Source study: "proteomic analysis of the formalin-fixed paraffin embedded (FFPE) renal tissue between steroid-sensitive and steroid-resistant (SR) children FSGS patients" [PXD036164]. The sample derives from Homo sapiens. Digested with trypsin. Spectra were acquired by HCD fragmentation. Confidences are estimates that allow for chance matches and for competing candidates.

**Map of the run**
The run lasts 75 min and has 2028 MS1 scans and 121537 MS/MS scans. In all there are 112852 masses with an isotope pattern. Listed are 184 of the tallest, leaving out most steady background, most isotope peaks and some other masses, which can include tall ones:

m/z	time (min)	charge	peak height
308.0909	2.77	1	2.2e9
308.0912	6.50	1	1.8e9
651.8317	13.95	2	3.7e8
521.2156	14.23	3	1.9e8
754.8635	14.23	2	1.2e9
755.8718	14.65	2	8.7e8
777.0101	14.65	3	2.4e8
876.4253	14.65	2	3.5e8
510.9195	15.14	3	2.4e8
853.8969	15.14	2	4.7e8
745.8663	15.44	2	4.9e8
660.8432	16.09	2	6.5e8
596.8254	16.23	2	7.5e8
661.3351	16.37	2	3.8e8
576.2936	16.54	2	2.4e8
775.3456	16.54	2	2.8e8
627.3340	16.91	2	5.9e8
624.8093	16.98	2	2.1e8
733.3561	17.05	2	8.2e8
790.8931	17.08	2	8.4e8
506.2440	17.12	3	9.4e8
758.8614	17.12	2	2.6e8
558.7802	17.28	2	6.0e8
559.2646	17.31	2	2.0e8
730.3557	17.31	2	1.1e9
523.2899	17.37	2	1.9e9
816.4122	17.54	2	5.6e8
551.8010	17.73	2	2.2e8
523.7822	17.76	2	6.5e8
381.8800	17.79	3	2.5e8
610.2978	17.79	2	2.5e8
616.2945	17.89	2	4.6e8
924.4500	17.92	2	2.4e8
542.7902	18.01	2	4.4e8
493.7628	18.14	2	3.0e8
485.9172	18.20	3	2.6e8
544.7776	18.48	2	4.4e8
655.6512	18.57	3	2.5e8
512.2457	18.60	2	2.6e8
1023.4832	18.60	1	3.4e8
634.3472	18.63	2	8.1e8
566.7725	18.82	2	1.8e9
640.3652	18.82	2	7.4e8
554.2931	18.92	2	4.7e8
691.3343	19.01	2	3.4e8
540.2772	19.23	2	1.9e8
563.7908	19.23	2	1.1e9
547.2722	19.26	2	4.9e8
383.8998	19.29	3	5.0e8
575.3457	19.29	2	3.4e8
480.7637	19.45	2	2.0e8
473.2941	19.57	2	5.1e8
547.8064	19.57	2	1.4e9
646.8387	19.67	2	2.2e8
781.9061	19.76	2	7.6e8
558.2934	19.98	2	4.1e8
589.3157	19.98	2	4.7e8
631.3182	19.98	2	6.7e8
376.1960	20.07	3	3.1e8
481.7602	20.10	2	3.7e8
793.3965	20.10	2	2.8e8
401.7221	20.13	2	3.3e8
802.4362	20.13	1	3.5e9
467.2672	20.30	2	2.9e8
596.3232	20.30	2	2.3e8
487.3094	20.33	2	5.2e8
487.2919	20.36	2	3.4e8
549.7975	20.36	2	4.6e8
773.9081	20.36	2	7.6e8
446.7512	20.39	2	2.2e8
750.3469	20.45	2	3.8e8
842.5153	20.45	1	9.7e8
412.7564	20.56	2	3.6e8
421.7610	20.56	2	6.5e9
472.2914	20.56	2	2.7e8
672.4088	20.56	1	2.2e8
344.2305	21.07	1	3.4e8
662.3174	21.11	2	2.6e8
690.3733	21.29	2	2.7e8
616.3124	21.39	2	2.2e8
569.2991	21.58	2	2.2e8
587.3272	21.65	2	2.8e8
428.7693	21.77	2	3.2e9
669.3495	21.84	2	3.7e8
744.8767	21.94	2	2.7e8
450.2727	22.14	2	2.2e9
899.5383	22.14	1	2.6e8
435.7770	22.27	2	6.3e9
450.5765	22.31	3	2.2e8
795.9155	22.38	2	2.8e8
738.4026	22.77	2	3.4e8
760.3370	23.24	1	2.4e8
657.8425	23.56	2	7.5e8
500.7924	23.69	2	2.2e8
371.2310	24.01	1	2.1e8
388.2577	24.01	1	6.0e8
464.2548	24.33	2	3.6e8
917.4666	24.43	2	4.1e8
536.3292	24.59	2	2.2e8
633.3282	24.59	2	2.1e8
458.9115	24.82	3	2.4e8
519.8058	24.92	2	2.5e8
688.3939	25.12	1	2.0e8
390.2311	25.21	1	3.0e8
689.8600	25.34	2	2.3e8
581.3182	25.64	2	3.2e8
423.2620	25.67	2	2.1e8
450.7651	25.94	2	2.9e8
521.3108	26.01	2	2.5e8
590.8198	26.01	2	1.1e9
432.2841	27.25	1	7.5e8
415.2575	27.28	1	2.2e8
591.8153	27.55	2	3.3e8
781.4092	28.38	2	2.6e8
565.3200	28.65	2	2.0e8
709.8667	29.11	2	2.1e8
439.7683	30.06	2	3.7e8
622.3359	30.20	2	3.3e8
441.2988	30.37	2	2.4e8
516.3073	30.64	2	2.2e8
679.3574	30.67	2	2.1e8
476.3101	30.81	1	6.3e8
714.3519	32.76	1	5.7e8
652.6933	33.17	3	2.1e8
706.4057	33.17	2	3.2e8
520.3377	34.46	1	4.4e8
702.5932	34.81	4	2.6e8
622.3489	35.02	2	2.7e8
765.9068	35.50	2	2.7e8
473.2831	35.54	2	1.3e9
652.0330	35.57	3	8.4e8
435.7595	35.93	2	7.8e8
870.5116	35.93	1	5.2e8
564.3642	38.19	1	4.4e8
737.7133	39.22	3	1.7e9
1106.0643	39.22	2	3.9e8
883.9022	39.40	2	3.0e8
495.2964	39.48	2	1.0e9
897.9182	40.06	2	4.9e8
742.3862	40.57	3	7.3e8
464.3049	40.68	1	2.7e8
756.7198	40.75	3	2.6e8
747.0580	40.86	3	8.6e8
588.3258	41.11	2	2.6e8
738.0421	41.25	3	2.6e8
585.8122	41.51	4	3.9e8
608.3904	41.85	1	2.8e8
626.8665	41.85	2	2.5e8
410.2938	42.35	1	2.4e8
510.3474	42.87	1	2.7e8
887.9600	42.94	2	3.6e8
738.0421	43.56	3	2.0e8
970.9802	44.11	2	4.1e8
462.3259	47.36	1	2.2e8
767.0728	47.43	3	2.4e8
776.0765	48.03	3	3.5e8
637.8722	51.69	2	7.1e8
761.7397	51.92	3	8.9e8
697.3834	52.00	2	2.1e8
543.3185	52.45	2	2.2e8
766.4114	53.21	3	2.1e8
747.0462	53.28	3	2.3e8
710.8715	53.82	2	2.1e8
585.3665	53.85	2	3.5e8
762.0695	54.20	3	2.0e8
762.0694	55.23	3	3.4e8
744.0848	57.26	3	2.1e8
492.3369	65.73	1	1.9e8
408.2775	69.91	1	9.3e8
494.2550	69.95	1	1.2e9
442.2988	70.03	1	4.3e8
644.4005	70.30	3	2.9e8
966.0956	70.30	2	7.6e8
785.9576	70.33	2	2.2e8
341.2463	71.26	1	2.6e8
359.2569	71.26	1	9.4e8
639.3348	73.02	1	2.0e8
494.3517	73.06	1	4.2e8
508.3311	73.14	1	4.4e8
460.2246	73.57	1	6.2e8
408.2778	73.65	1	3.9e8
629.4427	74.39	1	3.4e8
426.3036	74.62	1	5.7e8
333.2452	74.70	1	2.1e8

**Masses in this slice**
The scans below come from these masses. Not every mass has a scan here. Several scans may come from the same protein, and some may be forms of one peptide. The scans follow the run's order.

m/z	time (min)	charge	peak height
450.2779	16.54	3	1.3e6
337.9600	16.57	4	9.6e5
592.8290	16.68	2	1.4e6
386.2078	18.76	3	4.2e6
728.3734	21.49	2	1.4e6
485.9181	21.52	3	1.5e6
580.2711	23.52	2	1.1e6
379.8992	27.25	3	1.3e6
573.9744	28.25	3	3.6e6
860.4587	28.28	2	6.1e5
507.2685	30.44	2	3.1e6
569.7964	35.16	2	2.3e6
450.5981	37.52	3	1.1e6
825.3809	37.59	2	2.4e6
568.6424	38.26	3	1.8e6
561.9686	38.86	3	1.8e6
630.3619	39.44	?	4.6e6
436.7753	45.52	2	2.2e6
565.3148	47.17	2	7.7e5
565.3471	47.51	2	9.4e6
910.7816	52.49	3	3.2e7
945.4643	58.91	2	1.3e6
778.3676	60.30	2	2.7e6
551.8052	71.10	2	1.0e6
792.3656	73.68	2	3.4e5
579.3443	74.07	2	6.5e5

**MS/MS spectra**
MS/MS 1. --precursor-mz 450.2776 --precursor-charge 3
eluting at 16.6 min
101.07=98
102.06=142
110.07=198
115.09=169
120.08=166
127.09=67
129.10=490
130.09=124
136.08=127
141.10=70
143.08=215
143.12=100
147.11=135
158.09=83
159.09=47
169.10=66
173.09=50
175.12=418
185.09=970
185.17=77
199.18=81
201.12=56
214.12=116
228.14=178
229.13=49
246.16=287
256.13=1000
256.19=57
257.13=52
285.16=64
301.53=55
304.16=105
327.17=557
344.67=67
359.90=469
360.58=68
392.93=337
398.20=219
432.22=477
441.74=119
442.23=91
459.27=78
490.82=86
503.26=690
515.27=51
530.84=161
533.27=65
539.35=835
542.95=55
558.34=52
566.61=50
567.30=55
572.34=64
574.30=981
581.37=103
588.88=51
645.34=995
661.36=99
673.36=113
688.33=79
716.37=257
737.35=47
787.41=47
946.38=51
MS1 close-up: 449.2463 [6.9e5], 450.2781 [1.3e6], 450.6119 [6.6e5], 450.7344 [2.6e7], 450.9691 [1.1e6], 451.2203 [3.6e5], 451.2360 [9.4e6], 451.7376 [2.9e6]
Rank 1: GDVPTK(me)RPPVLR (35%)
From: Large ribosomal subunit protein eL8 (RPL7A, P62424), if the peptide is right
Assigned peaks: y1-NH3 = 158.09, y1 = 175.12, y9^3+ = 359.90, y10^3+ = 392.93, y8^2+ = 490.82, y9-NH3^2+ = 530.84, y9^2+ = 539.35, y10^2+ = 588.88

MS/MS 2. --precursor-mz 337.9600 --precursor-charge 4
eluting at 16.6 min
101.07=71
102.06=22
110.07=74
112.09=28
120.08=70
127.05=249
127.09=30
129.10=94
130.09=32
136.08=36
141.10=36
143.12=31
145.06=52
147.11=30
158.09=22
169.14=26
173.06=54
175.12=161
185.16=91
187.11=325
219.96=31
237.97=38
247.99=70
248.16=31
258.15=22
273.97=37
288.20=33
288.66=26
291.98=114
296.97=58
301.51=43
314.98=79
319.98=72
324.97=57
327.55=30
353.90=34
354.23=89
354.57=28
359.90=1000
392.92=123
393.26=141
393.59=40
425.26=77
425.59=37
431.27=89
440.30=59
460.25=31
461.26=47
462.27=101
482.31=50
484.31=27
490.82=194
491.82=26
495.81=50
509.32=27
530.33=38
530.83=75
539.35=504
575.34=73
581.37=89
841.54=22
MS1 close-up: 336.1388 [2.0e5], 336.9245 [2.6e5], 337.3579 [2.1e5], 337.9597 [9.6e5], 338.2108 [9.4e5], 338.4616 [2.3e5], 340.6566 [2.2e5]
Rank 1: GDVPTK(me)RPPVLR (80%); GDVPTKR(me)PPVLR (5%)
From: Large ribosomal subunit protein eL8 (RPL7A, P62424)
Assigned peaks (top candidate): immonium R-NH3 = 112.09, a2 = 145.06, y1-NH3 = 158.09, b2 = 173.06, y1 = 175.12, y2 = 288.20, y8^3+ = 327.55, y9^3+ = 359.90, y10^3+ = 392.92, y10^3+ isotope = 393.26, y11^3+ = 431.27, y7^2+ = 440.30, y8-NH3^2+ = 482.31, y8^2+ = 490.82, y9-NH3^2+ = 530.83, y9^2+ = 539.35, y5 = 581.37

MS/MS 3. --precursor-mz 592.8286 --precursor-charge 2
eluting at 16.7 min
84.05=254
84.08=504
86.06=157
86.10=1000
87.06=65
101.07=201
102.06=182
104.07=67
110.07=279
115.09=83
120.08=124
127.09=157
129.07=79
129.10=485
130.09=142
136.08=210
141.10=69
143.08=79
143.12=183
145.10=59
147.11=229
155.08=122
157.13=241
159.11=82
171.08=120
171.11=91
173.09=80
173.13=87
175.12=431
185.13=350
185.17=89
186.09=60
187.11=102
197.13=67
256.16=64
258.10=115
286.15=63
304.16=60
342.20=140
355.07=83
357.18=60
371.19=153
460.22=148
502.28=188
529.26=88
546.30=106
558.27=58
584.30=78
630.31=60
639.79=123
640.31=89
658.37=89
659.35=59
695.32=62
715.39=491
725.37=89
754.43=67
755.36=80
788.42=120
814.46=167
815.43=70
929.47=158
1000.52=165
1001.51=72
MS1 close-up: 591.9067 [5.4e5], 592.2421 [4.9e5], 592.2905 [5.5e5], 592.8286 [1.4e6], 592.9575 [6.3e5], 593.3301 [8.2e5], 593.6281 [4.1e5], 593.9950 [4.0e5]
Rank 1: LAADVGK(fo)GAAQR (90%)
From: ADP/ATP translocase 1 (SLC25A4, P12235)
Assigned peaks: immonium Q-NH3 = 84.05, immonium L/I = 86.10, immonium Q = 101.07, a2 = 157.13, y1 = 175.12, b2 = 185.13, b3 = 256.16, internal AADV = 357.18, b4 = 371.19, y5 = 502.28, precursor-NH3^2+ = 584.30, y6 = 658.37, y7 = 715.39, y8 = 814.46, y9 = 929.47, y10 = 1000.52

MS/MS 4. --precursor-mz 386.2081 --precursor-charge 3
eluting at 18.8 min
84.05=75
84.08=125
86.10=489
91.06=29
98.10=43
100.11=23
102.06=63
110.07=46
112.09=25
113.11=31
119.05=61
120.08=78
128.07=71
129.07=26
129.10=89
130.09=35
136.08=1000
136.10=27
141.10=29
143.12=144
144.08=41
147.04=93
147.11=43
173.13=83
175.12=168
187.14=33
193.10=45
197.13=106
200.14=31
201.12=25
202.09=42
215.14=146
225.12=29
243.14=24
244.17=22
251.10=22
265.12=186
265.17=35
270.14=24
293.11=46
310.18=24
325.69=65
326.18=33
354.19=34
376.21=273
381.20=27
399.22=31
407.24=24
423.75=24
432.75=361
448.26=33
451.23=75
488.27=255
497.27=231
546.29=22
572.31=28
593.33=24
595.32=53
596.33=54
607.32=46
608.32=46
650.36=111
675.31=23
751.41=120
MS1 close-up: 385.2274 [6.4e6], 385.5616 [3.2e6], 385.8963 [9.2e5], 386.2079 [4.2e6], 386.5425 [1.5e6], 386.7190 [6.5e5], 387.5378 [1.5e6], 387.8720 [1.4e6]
Rank 1: YELTGK(me)FER (90%)
From: Annexin A6 (ANXA6, P08133)
Assigned peaks: immonium E-H2O = 84.05, immonium L/I = 86.10, immonium E = 102.06, immonium R-NH3 = 112.09, immonium F = 120.08, immonium Y = 136.08, y1 = 175.12, internal LT-CO = 187.14, internal LT-H2O = 197.13, internal GK(me) = 200.14, internal LT = 215.14, internal EL-H2O = 225.12, internal EL = 243.14, a2 = 265.12, b2 = 293.11, y5^2+ = 325.69, y6^2+ = 376.21, y7^2+ = 432.75, internal TGK(me)F = 448.26, y3 = 451.23, y8-H2O^2+ = 488.27, y8^2+ = 497.27, y5 = 650.36, y6 = 751.41

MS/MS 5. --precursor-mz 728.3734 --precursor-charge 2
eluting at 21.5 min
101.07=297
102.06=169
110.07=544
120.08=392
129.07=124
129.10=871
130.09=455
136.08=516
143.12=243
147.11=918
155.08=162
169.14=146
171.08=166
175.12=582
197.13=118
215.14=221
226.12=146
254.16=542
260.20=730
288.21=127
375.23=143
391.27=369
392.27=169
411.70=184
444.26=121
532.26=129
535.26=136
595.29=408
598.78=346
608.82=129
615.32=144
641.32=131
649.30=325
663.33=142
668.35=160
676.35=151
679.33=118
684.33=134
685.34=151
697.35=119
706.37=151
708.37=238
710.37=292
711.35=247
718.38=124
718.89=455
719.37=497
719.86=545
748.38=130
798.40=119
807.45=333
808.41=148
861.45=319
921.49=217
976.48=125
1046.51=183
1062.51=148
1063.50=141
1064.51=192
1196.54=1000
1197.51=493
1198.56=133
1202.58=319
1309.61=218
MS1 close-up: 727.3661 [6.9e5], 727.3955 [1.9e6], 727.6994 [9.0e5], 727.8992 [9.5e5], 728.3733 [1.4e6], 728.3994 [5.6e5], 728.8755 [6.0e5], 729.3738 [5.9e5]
Rank 1: PRPEDIVNC(cam)DLK (99%)
From: Alpha-parvin (PARVA, Q9NVD7)
Assigned peaks: immonium E = 102.06, y1-H2O = 129.10, y1-NH3 = 130.09, y1 = 147.11, b2 = 254.16, y2 = 260.20, y3 = 375.23, b9-H2O^2+ = 532.26, y4 = 535.26, b5 = 595.29, b10^2+ = 598.78, y5 = 649.30, b6 = 708.37, precursor-H2O^2+ = 719.37, precursor-NH3^2+ = 719.86, y6 = 748.38, b7 = 807.45, y7 = 861.45, b8 = 921.49, y8 = 976.48, b9-H2O = 1063.50, b10 = 1196.54, y10 = 1202.58, b11 = 1309.61

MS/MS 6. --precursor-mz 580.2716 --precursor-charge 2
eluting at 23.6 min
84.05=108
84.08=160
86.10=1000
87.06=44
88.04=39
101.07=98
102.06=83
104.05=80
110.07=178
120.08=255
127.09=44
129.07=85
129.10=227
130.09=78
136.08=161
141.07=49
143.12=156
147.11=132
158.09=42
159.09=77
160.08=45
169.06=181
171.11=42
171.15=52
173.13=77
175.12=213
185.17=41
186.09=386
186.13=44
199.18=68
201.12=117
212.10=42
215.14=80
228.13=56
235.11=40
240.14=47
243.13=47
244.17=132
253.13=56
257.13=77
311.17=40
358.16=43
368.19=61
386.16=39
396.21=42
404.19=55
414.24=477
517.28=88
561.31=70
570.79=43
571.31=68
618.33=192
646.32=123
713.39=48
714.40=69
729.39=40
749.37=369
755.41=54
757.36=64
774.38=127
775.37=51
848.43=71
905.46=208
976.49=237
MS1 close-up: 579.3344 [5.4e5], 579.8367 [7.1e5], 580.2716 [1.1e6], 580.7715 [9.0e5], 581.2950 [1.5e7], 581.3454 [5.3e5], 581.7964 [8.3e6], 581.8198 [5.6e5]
Rank 1: none found

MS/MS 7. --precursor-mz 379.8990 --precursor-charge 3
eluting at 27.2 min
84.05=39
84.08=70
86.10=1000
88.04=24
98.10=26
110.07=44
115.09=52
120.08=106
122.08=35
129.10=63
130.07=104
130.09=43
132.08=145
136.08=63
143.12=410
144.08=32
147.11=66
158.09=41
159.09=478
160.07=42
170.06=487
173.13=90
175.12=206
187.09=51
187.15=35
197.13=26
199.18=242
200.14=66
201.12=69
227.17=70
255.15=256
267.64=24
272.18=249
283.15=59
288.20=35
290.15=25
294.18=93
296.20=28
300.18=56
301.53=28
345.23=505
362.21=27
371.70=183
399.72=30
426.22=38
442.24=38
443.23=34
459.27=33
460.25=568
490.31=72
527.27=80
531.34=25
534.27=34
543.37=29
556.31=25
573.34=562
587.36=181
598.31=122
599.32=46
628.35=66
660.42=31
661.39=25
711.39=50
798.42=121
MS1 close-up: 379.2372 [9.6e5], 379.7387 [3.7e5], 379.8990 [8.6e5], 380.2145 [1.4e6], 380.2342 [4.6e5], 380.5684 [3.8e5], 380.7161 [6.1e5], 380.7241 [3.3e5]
Rank 1: ILISLATGH(cam)R (75%)
From: Annexin A6 (ANXA6, P08133), if the peptide is right
Assigned peaks: immonium L/I = 86.10, immonium H = 110.07, y1-NH3 = 158.09, y1 = 175.12, a2 = 199.18, b2 = 227.17, y7^2+ = 399.72, y3 = 426.22, y4 = 527.27, y5 = 598.31, y6 = 711.39, y7 = 798.42

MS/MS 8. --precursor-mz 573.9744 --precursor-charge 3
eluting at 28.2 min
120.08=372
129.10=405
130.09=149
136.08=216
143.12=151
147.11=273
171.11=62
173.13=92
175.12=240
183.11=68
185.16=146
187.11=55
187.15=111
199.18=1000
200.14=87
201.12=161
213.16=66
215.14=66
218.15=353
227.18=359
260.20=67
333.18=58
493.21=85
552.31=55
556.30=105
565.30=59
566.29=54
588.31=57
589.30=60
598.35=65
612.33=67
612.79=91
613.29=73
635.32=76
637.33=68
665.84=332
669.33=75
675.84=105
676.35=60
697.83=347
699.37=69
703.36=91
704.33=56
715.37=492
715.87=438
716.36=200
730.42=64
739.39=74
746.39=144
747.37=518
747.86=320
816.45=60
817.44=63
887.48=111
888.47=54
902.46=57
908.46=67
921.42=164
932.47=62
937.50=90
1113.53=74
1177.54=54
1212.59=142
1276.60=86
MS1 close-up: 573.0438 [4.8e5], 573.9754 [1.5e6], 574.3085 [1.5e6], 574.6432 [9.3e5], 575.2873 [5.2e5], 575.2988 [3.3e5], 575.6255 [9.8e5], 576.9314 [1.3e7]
Rank 1: LIVGLM(ox)RPPAYC(cam)DAK (99%)
From: Annexin A6 (ANXA6, P08133)
Assigned peaks: y1-H2O = 129.10, y1-NH3 = 130.09, immonium Y = 136.08, y1 = 147.11, a2 = 199.18, y2-H2O = 200.14, y2-NH3 = 201.12, y2 = 218.15, b2 = 227.18, y3 = 333.18, y4 = 493.21, y10^2+ = 612.79, y12-CH4SO^2+ = 665.84, y11^2+ = 669.33, y12^2+ = 697.83, y13-CH4SO^2+ = 715.37, y13^2+ = 747.37, y8 = 921.42

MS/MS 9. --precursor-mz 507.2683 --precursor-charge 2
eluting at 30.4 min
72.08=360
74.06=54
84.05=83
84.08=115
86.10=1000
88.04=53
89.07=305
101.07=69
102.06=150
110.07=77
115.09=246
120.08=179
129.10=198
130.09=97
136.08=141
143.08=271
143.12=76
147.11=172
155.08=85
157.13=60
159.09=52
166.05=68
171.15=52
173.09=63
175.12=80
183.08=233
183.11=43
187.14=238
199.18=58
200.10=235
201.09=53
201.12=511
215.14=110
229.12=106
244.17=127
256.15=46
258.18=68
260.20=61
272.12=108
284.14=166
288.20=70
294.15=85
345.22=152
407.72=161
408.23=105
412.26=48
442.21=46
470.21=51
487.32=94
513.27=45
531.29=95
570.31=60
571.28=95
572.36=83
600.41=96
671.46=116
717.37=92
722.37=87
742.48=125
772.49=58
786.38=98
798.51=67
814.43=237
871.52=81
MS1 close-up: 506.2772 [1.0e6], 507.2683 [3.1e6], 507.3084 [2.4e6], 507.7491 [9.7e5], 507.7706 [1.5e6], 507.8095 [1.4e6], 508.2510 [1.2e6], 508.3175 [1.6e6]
Rank 1: AQPWWTPK (99%)
From: Aspartyl/asparaginyl beta-hydroxylase (ASPH, Q12797)
Assigned peaks: immonium T = 74.06, immonium Q-NH3 = 84.05, immonium K-NH3 = 84.08, immonium Q = 101.07, y1-H2O = 129.10, y1-NH3 = 130.09, y1 = 147.11, immonium W = 159.09, b2-NH3 = 183.08, b2 = 200.10, y2 = 244.17, y3 = 345.22, y6^2+ = 407.72, y4 = 531.29, y5 = 717.37, y6 = 814.43

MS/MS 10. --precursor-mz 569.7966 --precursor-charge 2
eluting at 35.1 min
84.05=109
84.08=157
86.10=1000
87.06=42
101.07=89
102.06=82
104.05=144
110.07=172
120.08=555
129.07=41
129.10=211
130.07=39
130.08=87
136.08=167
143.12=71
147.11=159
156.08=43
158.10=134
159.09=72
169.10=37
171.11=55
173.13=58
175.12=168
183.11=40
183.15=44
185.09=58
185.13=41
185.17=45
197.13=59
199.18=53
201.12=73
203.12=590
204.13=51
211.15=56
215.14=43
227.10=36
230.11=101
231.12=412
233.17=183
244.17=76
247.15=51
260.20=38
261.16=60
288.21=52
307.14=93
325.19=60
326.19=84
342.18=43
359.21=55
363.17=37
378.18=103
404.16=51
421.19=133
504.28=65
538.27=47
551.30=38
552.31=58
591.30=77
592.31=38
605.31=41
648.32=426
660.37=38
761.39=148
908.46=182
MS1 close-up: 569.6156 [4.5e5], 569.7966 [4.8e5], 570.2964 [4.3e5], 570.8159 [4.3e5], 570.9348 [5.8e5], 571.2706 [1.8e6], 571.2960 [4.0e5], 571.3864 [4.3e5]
Rank 1: MVFIGGINC(cam)K (99%)
From: UDP-glucuronosyltransferase 1A6 (UGT1A6, P19224)
Assigned peaks: immonium K-NH3 = 84.08, immonium L/I = 86.10, immonium N = 87.06, immonium M = 104.05, immonium F = 120.08, y1-H2O = 129.10, y1-NH3 = 130.08, internal IG-CO = 143.12, y1 = 147.11, internal IG = 171.11, a2 = 203.12, b2 = 231.12, internal FI-CO = 233.17, internal VF = 247.15, internal FI = 261.16, y2 = 307.14, b3 = 378.18, y3-NH3 = 404.16, y3 = 421.19, y9^2+ = 504.28, y5 = 591.30, b6 = 605.31, y6 = 648.32, y7 = 761.39, y8 = 908.46

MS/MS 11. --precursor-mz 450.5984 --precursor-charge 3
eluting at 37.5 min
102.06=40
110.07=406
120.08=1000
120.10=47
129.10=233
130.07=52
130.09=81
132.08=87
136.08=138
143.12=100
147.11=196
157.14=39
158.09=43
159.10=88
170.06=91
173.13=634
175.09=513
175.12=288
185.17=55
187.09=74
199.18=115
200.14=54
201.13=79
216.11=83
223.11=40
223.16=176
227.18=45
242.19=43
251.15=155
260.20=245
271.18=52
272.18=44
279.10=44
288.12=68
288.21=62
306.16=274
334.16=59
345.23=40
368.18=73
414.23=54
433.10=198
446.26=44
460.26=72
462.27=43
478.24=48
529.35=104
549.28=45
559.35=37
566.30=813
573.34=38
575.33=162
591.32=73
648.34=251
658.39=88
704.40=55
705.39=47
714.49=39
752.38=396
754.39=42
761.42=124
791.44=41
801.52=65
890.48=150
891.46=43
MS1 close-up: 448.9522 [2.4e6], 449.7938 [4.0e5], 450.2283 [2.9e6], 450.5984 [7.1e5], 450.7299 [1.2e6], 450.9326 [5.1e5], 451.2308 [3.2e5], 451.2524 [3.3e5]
Rank 1: SLYGK(me)DLIADLK (30%); SLYGKD(me)LIADLK (5%)
From: Annexin A6 (ANXA6, P08133), if the peptide is right
Assigned peaks (top candidate): y1-H2O = 129.10, y1-NH3 = 130.09, immonium Y = 136.08, y1 = 147.11, a2 = 173.13, b2 = 201.13, y2 = 260.20, y4 = 446.26, y5 = 559.35, y10^2+ = 575.33, b7 = 791.44

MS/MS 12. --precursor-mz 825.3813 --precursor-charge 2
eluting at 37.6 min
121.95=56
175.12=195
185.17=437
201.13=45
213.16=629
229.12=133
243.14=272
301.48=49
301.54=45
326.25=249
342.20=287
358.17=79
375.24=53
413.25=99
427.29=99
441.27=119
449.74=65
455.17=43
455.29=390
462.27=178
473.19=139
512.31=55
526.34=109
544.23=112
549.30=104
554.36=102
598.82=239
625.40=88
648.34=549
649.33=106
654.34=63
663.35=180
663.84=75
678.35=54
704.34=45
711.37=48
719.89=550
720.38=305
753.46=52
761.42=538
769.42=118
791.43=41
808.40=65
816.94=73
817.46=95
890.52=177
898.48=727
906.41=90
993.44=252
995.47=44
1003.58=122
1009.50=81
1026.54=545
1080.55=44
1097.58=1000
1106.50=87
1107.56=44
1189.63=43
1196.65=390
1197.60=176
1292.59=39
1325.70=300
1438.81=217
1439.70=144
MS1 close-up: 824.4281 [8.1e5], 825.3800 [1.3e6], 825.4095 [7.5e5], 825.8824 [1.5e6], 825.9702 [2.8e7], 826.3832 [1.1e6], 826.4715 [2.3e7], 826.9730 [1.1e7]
Rank 1: (fo)-SLEDALSSDTSGHFR (30%); S(fo)LEDALSSDTSGHFR (5%)
From: Annexin A6 (ANXA6, P08133), if the peptide is right
Assigned peaks (top candidate): y1 = 175.12, a2 = 201.13, b2 = 229.12, b3 = 358.17, b4-H2O = 455.17, b4 = 473.19, b5 = 544.23, y6 = 704.34, y8 = 906.41, y9 = 993.44, y12 = 1292.59

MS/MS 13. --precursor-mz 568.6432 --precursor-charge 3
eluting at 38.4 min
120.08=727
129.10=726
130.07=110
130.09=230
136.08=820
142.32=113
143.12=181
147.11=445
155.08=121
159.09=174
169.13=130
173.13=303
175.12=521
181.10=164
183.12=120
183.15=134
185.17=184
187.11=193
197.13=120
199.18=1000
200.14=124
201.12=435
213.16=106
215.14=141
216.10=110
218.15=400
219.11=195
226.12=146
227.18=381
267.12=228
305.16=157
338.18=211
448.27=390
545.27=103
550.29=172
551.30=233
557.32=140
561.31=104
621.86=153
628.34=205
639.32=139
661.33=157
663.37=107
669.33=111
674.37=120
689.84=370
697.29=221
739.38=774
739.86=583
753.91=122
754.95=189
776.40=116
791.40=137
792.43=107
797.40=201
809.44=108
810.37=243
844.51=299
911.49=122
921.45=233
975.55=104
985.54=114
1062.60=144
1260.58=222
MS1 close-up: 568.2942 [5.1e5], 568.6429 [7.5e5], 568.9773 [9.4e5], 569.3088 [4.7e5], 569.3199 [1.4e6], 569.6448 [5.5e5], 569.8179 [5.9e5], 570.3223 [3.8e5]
Relative to scan 8, the neutral mass is about 15.99 Da lighter. Shared peaks include scan 8's b2, y1 and y2. Shifted by that mass, divided by the ion's charge: that scan's y11^2+ to 661.33, y12^2+ to 689.84, y13^2+ to 739.38.
Rank 1: LIVGLMRPPAYC(cam)DAK (90%)
From: Annexin A6 (ANXA6, P08133)
Assigned peaks: y1-H2O = 129.10, y1-NH3 = 130.09, immonium Y = 136.08, y1 = 147.11, a2 = 199.18, y2-H2O = 200.14, y2-NH3 = 201.12, y2 = 218.15, b2 = 227.18, y11^2+ = 661.33, y12^2+ = 689.84, y13^2+ = 739.38

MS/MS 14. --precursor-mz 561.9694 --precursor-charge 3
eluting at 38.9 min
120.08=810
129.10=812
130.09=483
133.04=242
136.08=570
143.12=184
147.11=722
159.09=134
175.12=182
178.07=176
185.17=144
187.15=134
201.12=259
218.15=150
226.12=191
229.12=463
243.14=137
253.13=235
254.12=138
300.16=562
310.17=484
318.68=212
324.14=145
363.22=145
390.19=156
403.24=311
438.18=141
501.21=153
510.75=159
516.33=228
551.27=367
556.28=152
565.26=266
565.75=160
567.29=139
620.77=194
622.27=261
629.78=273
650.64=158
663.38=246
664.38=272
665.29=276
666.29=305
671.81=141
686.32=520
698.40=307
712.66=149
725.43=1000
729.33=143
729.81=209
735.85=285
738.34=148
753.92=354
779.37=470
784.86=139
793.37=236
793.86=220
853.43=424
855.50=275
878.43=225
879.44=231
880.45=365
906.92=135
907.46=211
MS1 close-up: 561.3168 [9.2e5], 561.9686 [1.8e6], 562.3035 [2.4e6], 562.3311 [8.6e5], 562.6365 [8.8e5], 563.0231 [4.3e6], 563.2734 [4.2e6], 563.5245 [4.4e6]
Rank 1: no confident match

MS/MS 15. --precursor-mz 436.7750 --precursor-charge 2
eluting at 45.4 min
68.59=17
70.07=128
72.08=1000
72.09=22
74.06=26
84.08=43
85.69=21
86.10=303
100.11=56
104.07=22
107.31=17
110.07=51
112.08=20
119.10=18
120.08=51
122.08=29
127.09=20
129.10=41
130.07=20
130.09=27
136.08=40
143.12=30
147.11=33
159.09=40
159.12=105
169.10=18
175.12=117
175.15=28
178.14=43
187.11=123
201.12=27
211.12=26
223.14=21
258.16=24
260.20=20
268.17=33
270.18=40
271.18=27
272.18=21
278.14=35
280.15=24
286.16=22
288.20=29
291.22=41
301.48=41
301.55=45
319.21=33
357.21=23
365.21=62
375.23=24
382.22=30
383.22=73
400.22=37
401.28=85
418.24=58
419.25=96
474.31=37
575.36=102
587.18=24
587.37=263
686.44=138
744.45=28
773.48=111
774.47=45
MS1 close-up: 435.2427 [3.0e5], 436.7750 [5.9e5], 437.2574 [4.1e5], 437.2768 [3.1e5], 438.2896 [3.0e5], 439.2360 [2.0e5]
Rank 1: VSVWLLR (99%)
From: UDP-glucuronosyltransferase 1A6 (UGT1A6, P19224)
Assigned peaks: immonium V = 72.08, immonium L/I = 86.10, a2 = 159.12, b2-H2O = 169.10, y1 = 175.12, b2 = 187.11, internal VW-CO = 258.16, b3-H2O = 268.17, y2-NH3 = 271.18, internal VW = 286.16, y2 = 288.20, y3 = 401.28, y4 = 587.37, y5 = 686.44, y6 = 773.48

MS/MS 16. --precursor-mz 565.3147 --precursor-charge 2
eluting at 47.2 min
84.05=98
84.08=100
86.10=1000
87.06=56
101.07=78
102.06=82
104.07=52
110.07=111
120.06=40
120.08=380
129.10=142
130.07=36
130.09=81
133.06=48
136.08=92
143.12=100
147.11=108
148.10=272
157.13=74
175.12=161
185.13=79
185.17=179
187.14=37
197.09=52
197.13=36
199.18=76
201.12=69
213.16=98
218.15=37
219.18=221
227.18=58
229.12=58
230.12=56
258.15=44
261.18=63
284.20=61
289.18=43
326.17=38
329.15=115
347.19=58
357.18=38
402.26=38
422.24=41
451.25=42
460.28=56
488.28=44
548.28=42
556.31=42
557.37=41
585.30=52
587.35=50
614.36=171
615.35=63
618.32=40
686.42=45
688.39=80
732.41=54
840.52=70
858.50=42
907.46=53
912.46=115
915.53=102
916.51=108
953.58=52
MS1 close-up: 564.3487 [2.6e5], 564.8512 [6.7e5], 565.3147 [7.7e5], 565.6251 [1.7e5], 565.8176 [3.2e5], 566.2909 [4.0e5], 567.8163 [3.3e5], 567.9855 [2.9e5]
Rank 1: (fo)-VSGGLEVLAEK (75%)
From: Acidic leucine-rich nuclear phosphoprotein 32 family member A (ANP32A, P39687) (or a close relative), if the peptide is right
Assigned peaks: immonium E-H2O = 84.05, immonium K-NH3 = 84.08, immonium L/I = 86.10, immonium E = 102.06, y1-H2O = 129.10, y1-NH3 = 130.09, y1 = 147.11, b2-H2O = 197.09, y2-H2O = 258.15, internal VLA = 284.20, b4 = 329.15, y3 = 347.19, y4 = 460.28, precursor-H2O^2+ = 556.31, y6 = 688.39, y8 = 858.50

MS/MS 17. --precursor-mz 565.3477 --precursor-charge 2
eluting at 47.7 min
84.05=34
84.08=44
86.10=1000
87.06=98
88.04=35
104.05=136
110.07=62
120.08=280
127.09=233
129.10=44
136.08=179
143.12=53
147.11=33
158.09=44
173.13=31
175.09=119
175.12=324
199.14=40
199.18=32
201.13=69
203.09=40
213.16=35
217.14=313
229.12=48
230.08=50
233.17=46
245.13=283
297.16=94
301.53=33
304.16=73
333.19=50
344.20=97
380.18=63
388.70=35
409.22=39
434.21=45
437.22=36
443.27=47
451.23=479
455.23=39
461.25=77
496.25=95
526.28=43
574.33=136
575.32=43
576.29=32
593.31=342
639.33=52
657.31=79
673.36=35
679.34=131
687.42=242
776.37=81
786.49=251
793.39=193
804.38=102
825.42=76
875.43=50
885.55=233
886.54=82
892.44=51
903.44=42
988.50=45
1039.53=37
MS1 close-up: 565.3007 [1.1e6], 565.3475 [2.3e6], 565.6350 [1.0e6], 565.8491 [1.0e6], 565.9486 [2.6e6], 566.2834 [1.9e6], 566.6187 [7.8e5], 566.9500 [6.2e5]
Rank 1: MLVVLLQGTR (99%)
From: Annexin A6 (ANXA6, P08133)
Assigned peaks: immonium Q-NH3 = 84.05, immonium L/I = 86.10, immonium M = 104.05, y1-NH3 = 158.09, y1 = 175.12, internal VV = 199.14, internal LV = 213.16, a2 = 217.14, b2 = 245.13, y3 = 333.19, b3 = 344.20, b4 = 443.27, y4 = 461.25, y5 = 574.33, y6 = 687.42, y7 = 786.49, y8 = 885.55

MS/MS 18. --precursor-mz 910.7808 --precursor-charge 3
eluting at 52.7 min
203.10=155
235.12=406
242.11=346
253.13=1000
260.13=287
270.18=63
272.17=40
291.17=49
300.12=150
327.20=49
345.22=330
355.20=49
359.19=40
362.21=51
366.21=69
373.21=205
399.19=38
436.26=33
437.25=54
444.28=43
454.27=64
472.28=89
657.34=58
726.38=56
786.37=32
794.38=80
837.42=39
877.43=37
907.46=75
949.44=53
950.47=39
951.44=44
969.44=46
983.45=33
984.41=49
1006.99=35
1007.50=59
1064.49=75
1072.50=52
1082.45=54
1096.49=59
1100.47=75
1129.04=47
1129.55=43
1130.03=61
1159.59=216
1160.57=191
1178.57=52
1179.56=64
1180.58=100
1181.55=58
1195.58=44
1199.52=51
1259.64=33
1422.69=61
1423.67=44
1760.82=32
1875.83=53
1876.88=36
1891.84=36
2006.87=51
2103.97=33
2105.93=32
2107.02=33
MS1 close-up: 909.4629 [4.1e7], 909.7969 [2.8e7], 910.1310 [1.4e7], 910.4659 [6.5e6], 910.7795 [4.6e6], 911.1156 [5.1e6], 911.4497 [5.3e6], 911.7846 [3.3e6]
Rank 1: unassigned

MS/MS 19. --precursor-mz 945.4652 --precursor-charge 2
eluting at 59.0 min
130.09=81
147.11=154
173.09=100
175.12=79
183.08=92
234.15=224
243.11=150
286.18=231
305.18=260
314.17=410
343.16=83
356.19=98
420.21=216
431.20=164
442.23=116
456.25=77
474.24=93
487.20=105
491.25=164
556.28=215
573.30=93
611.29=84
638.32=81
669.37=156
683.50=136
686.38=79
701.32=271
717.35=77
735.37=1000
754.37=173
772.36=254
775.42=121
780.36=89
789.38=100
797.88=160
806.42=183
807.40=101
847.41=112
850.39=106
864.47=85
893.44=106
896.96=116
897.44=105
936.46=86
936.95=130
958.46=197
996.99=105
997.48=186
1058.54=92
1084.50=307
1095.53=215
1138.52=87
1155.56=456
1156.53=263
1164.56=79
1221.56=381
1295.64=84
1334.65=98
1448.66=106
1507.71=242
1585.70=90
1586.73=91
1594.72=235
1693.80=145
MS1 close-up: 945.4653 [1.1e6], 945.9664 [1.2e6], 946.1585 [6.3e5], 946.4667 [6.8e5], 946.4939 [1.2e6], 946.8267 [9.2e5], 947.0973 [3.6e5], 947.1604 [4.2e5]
Rank 1: (ac)-SAIQNLHSFDPFADASK (99%)
From: Eukaryotic translation initiation factor 1 (EIF1, P41567)
Assigned peaks: y1-NH3 = 130.09, y1 = 147.11, a2 = 173.09, b2-H2O = 183.08, y2 = 234.15, a3 = 286.18, y3 = 305.18, b3 = 314.17, internal IQN = 356.19, y4 = 420.21, internal DPFA = 431.20, b4 = 442.23, internal HSFD = 487.20, y5 = 491.25, b5 = 556.28, y11^2+ = 611.29, y6 = 638.32, b6 = 669.37, y7-H2O = 717.35, y7 = 735.37, y14-NH3^2+ = 780.36, b7-NH3 = 789.38, b7 = 806.42, y8 = 850.39, b8 = 893.44, precursor-H2O^2+ = 936.46, precursor-NH3^2+ = 936.95, y9 = 997.48, y10 = 1084.50, b10-NH3 = 1138.52, b10 = 1155.56, y11 = 1221.56, y12 = 1334.65, y13 = 1448.66, b14 = 1585.70
Likely interfering peptide: TATSLAEGLSLVVSPDSIHSVAPENEGR/3 at m/z 946.16, with y1 = 175.12, y6 = 701.32, y9 = 958.46, y10 = 1095.53, y12 = 1295.64

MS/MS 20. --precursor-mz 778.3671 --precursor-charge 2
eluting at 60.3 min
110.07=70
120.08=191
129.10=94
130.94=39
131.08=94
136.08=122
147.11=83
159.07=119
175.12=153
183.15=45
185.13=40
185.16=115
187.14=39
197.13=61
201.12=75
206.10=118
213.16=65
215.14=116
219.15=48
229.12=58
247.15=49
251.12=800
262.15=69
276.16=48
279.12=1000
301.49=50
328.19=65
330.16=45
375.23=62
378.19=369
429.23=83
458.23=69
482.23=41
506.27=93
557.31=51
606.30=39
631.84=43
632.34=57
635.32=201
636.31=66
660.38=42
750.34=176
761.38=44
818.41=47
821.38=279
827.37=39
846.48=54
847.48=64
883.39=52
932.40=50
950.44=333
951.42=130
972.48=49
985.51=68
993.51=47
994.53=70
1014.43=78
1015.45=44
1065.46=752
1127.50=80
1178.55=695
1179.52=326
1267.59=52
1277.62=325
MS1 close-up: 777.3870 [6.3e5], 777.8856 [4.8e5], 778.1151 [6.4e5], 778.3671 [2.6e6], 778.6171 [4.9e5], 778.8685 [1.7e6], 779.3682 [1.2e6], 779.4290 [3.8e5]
Rank 1: MFVLDEADEMLSR (99%)
From: Eukaryotic initiation factor 4A-I (EIF4A1, P60842) (or a close relative)
Assigned peaks: immonium F = 120.08, y1 = 175.12, internal VL-CO = 185.16, internal LS = 201.12, internal VL = 213.16, internal FV-CO = 219.15, internal LD = 229.12, internal FV = 247.15, a2 = 251.12, y2 = 262.15, b2 = 279.12, internal VLD = 328.19, y3 = 375.23, b3 = 378.19, y4 = 506.27, b5 = 606.30, y5 = 635.32, y6 = 750.34, y7 = 821.38, y8-H2O = 932.40, y8 = 950.44, y9 = 1065.46, y10 = 1178.55, y11 = 1277.62

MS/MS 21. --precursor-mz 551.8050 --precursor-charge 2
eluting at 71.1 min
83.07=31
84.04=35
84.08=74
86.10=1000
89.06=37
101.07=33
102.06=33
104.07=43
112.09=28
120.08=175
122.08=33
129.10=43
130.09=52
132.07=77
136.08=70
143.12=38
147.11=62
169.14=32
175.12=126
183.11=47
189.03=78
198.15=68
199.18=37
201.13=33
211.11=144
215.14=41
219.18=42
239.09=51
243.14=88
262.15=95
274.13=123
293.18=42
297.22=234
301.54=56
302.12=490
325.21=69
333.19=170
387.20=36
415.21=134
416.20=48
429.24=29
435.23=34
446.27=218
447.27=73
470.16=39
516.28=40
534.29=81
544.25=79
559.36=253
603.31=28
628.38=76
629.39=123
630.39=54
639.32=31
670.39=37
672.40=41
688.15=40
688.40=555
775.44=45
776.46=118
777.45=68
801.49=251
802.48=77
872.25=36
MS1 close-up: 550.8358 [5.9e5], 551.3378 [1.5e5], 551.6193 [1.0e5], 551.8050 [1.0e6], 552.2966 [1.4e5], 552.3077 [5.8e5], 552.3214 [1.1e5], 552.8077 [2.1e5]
Rank 1: (fo)-C(cam)LIEILASR (90%)
From: Annexin A6 (ANXA6, P08133) (or a close relative)
Assigned peaks: immonium E-H2O = 84.04, immonium L/I = 86.10, immonium E = 102.06, immonium R-NH3 = 112.09, y1 = 175.12, b1 = 189.03, internal IE-CO = 215.14, internal IE = 243.14, y2 = 262.15, a2 = 274.13, b2 = 302.12, y3 = 333.19, a3 = 387.20, b3 = 415.21, y4-NH3 = 429.24, y4 = 446.27, b4 = 544.25, y5 = 559.36, b5-H2O = 639.32, y6-H2O = 670.39, y6 = 688.40, y7 = 801.49

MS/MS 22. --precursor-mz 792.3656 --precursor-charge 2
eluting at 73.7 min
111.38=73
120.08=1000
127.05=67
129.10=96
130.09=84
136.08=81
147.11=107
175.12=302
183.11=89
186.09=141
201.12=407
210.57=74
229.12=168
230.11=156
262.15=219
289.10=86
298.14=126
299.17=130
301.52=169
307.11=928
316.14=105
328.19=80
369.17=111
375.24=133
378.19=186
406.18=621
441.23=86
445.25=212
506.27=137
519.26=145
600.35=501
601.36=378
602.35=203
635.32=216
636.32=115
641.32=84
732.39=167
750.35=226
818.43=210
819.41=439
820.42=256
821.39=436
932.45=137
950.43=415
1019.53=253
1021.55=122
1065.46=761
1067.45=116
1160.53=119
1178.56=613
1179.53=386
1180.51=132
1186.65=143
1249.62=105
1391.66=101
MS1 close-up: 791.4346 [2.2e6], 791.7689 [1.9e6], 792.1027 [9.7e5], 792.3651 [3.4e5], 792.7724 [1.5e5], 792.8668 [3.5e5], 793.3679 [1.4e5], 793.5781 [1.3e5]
Compared with scan 20, this peptide measures about 28.00 Da heavier. Recurring here: scan 20's y1, y2, y3, y5, y6, y7, y8 and y9. Shifted by that mass: that scan's b2 to 307.11, b3 to 406.18.
Rank 1: (fo)-MFVLDEADEMLSR (85%)
From: Eukaryotic initiation factor 4A-I (EIF4A1, P60842) (or a close relative)
Assigned peaks: immonium F = 120.08, y1 = 175.12, internal LS-H2O = 183.11, internal LS = 201.12, y2 = 262.15, b2-H2O = 289.10, b2 = 307.11, internal VLD = 328.19, y3 = 375.24, a3 = 378.19, b3 = 406.18, b4 = 519.26, y5 = 635.32, y6 = 750.35, y7 = 821.39, y8 = 950.43, y9 = 1065.46, y10-H2O = 1160.53

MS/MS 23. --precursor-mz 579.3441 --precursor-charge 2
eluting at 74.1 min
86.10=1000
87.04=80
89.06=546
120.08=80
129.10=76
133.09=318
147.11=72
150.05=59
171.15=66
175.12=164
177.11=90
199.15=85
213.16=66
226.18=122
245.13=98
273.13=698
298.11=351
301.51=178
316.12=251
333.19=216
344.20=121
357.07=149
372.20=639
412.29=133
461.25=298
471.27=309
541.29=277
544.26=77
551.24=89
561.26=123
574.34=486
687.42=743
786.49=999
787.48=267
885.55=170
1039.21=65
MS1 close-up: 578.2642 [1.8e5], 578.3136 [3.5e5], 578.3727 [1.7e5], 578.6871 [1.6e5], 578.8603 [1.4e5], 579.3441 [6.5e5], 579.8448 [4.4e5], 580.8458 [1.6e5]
Relative to scan 17, the neutral mass is about 27.99 Da heavier. Recurring here: scan 17's y1, y3, y4, y5, y6, y7 and y8. Shifted by that mass: scan 17's b2 to 273.13, b3 to 372.20, b4 to 471.27.
Rank 1: (fo)-MLVVLLQGTR (85%)
From: Annexin A6 (ANXA6, P08133)
Assigned peaks: immonium L/I = 86.10, internal VV-CO = 171.15, y1 = 175.12, internal VV = 199.15, internal LV = 213.16, a2 = 245.13, b2 = 273.13, y3 = 333.19, a3 = 344.20, b3 = 372.20, y4 = 461.25, b4 = 471.27, y5 = 574.34, y6 = 687.42, y7 = 786.49, y8 = 885.55

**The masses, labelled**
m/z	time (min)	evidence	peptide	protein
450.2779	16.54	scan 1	GDVPTK(me)RPPVLR (only a guess)	RPL7A, if the peptide is right
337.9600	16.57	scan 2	GDVPTK(me)RPPVLR (site uncertain)	RPL7A
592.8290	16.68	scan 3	LAADVGK(fo)GAAQR	SLC25A4
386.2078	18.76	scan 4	YELTGK(me)FER	ANXA6
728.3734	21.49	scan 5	PRPEDIVNC(cam)DLK	PARVA
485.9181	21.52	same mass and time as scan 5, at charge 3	PRPEDIVNC(cam)DLK	PARVA
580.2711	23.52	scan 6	no label	-
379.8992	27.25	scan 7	ILISLATGH(cam)R (uncertain)	ANXA6, if the peptide is right
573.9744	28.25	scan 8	LIVGLM(ox)RPPAYC(cam)DAK	ANXA6
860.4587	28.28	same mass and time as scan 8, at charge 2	LIVGLM(ox)RPPAYC(cam)DAK	ANXA6
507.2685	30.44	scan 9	AQPWWTPK	ASPH
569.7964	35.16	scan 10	MVFIGGINC(cam)K	UGT1A6
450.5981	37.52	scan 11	SLYGK(me)DLIADLK (only a guess)	ANXA6, if the peptide is right
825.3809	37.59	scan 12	(fo)-SLEDALSSDTSGHFR (only a guess)	ANXA6, if the peptide is right
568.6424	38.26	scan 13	LIVGLMRPPAYC(cam)DAK	ANXA6
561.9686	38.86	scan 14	no label	-
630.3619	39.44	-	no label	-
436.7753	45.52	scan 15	VSVWLLR	UGT1A6
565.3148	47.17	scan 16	(fo)-VSGGLEVLAEK (uncertain)	ANP32A (or a close relative), if the peptide is right
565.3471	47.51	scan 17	MLVVLLQGTR	ANXA6
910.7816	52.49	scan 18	no label	-
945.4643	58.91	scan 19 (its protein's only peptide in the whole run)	(ac)-SAIQNLHSFDPFADASK	EIF1 (rests on one peptide)
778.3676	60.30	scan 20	MFVLDEADEMLSR	EIF4A1 (or a close relative)
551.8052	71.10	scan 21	(fo)-C(cam)LIEILASR	ANXA6 (or a close relative)
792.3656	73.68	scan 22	(fo)-MFVLDEADEMLSR	EIF4A1 (or a close relative)
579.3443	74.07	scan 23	(fo)-MLVVLLQGTR	ANXA6

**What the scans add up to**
- Scans 4, 8, 13, 17, 21 and 23: 4 peptides of Annexin A6 (ANXA6, P08133). These scans cover residues 76-99, 114-122 and 157-166 of its 673 residues. 1 of the peptides could also come from a close relative. Scans 7, 11 and 12 may belong here too.
- Scans 10 and 15: 2 peptides of UDP-glucuronosyltransferase 1A6 (UGT1A6, P19224). These scans cover residues 250-256 and 271-280 of its 532 residues.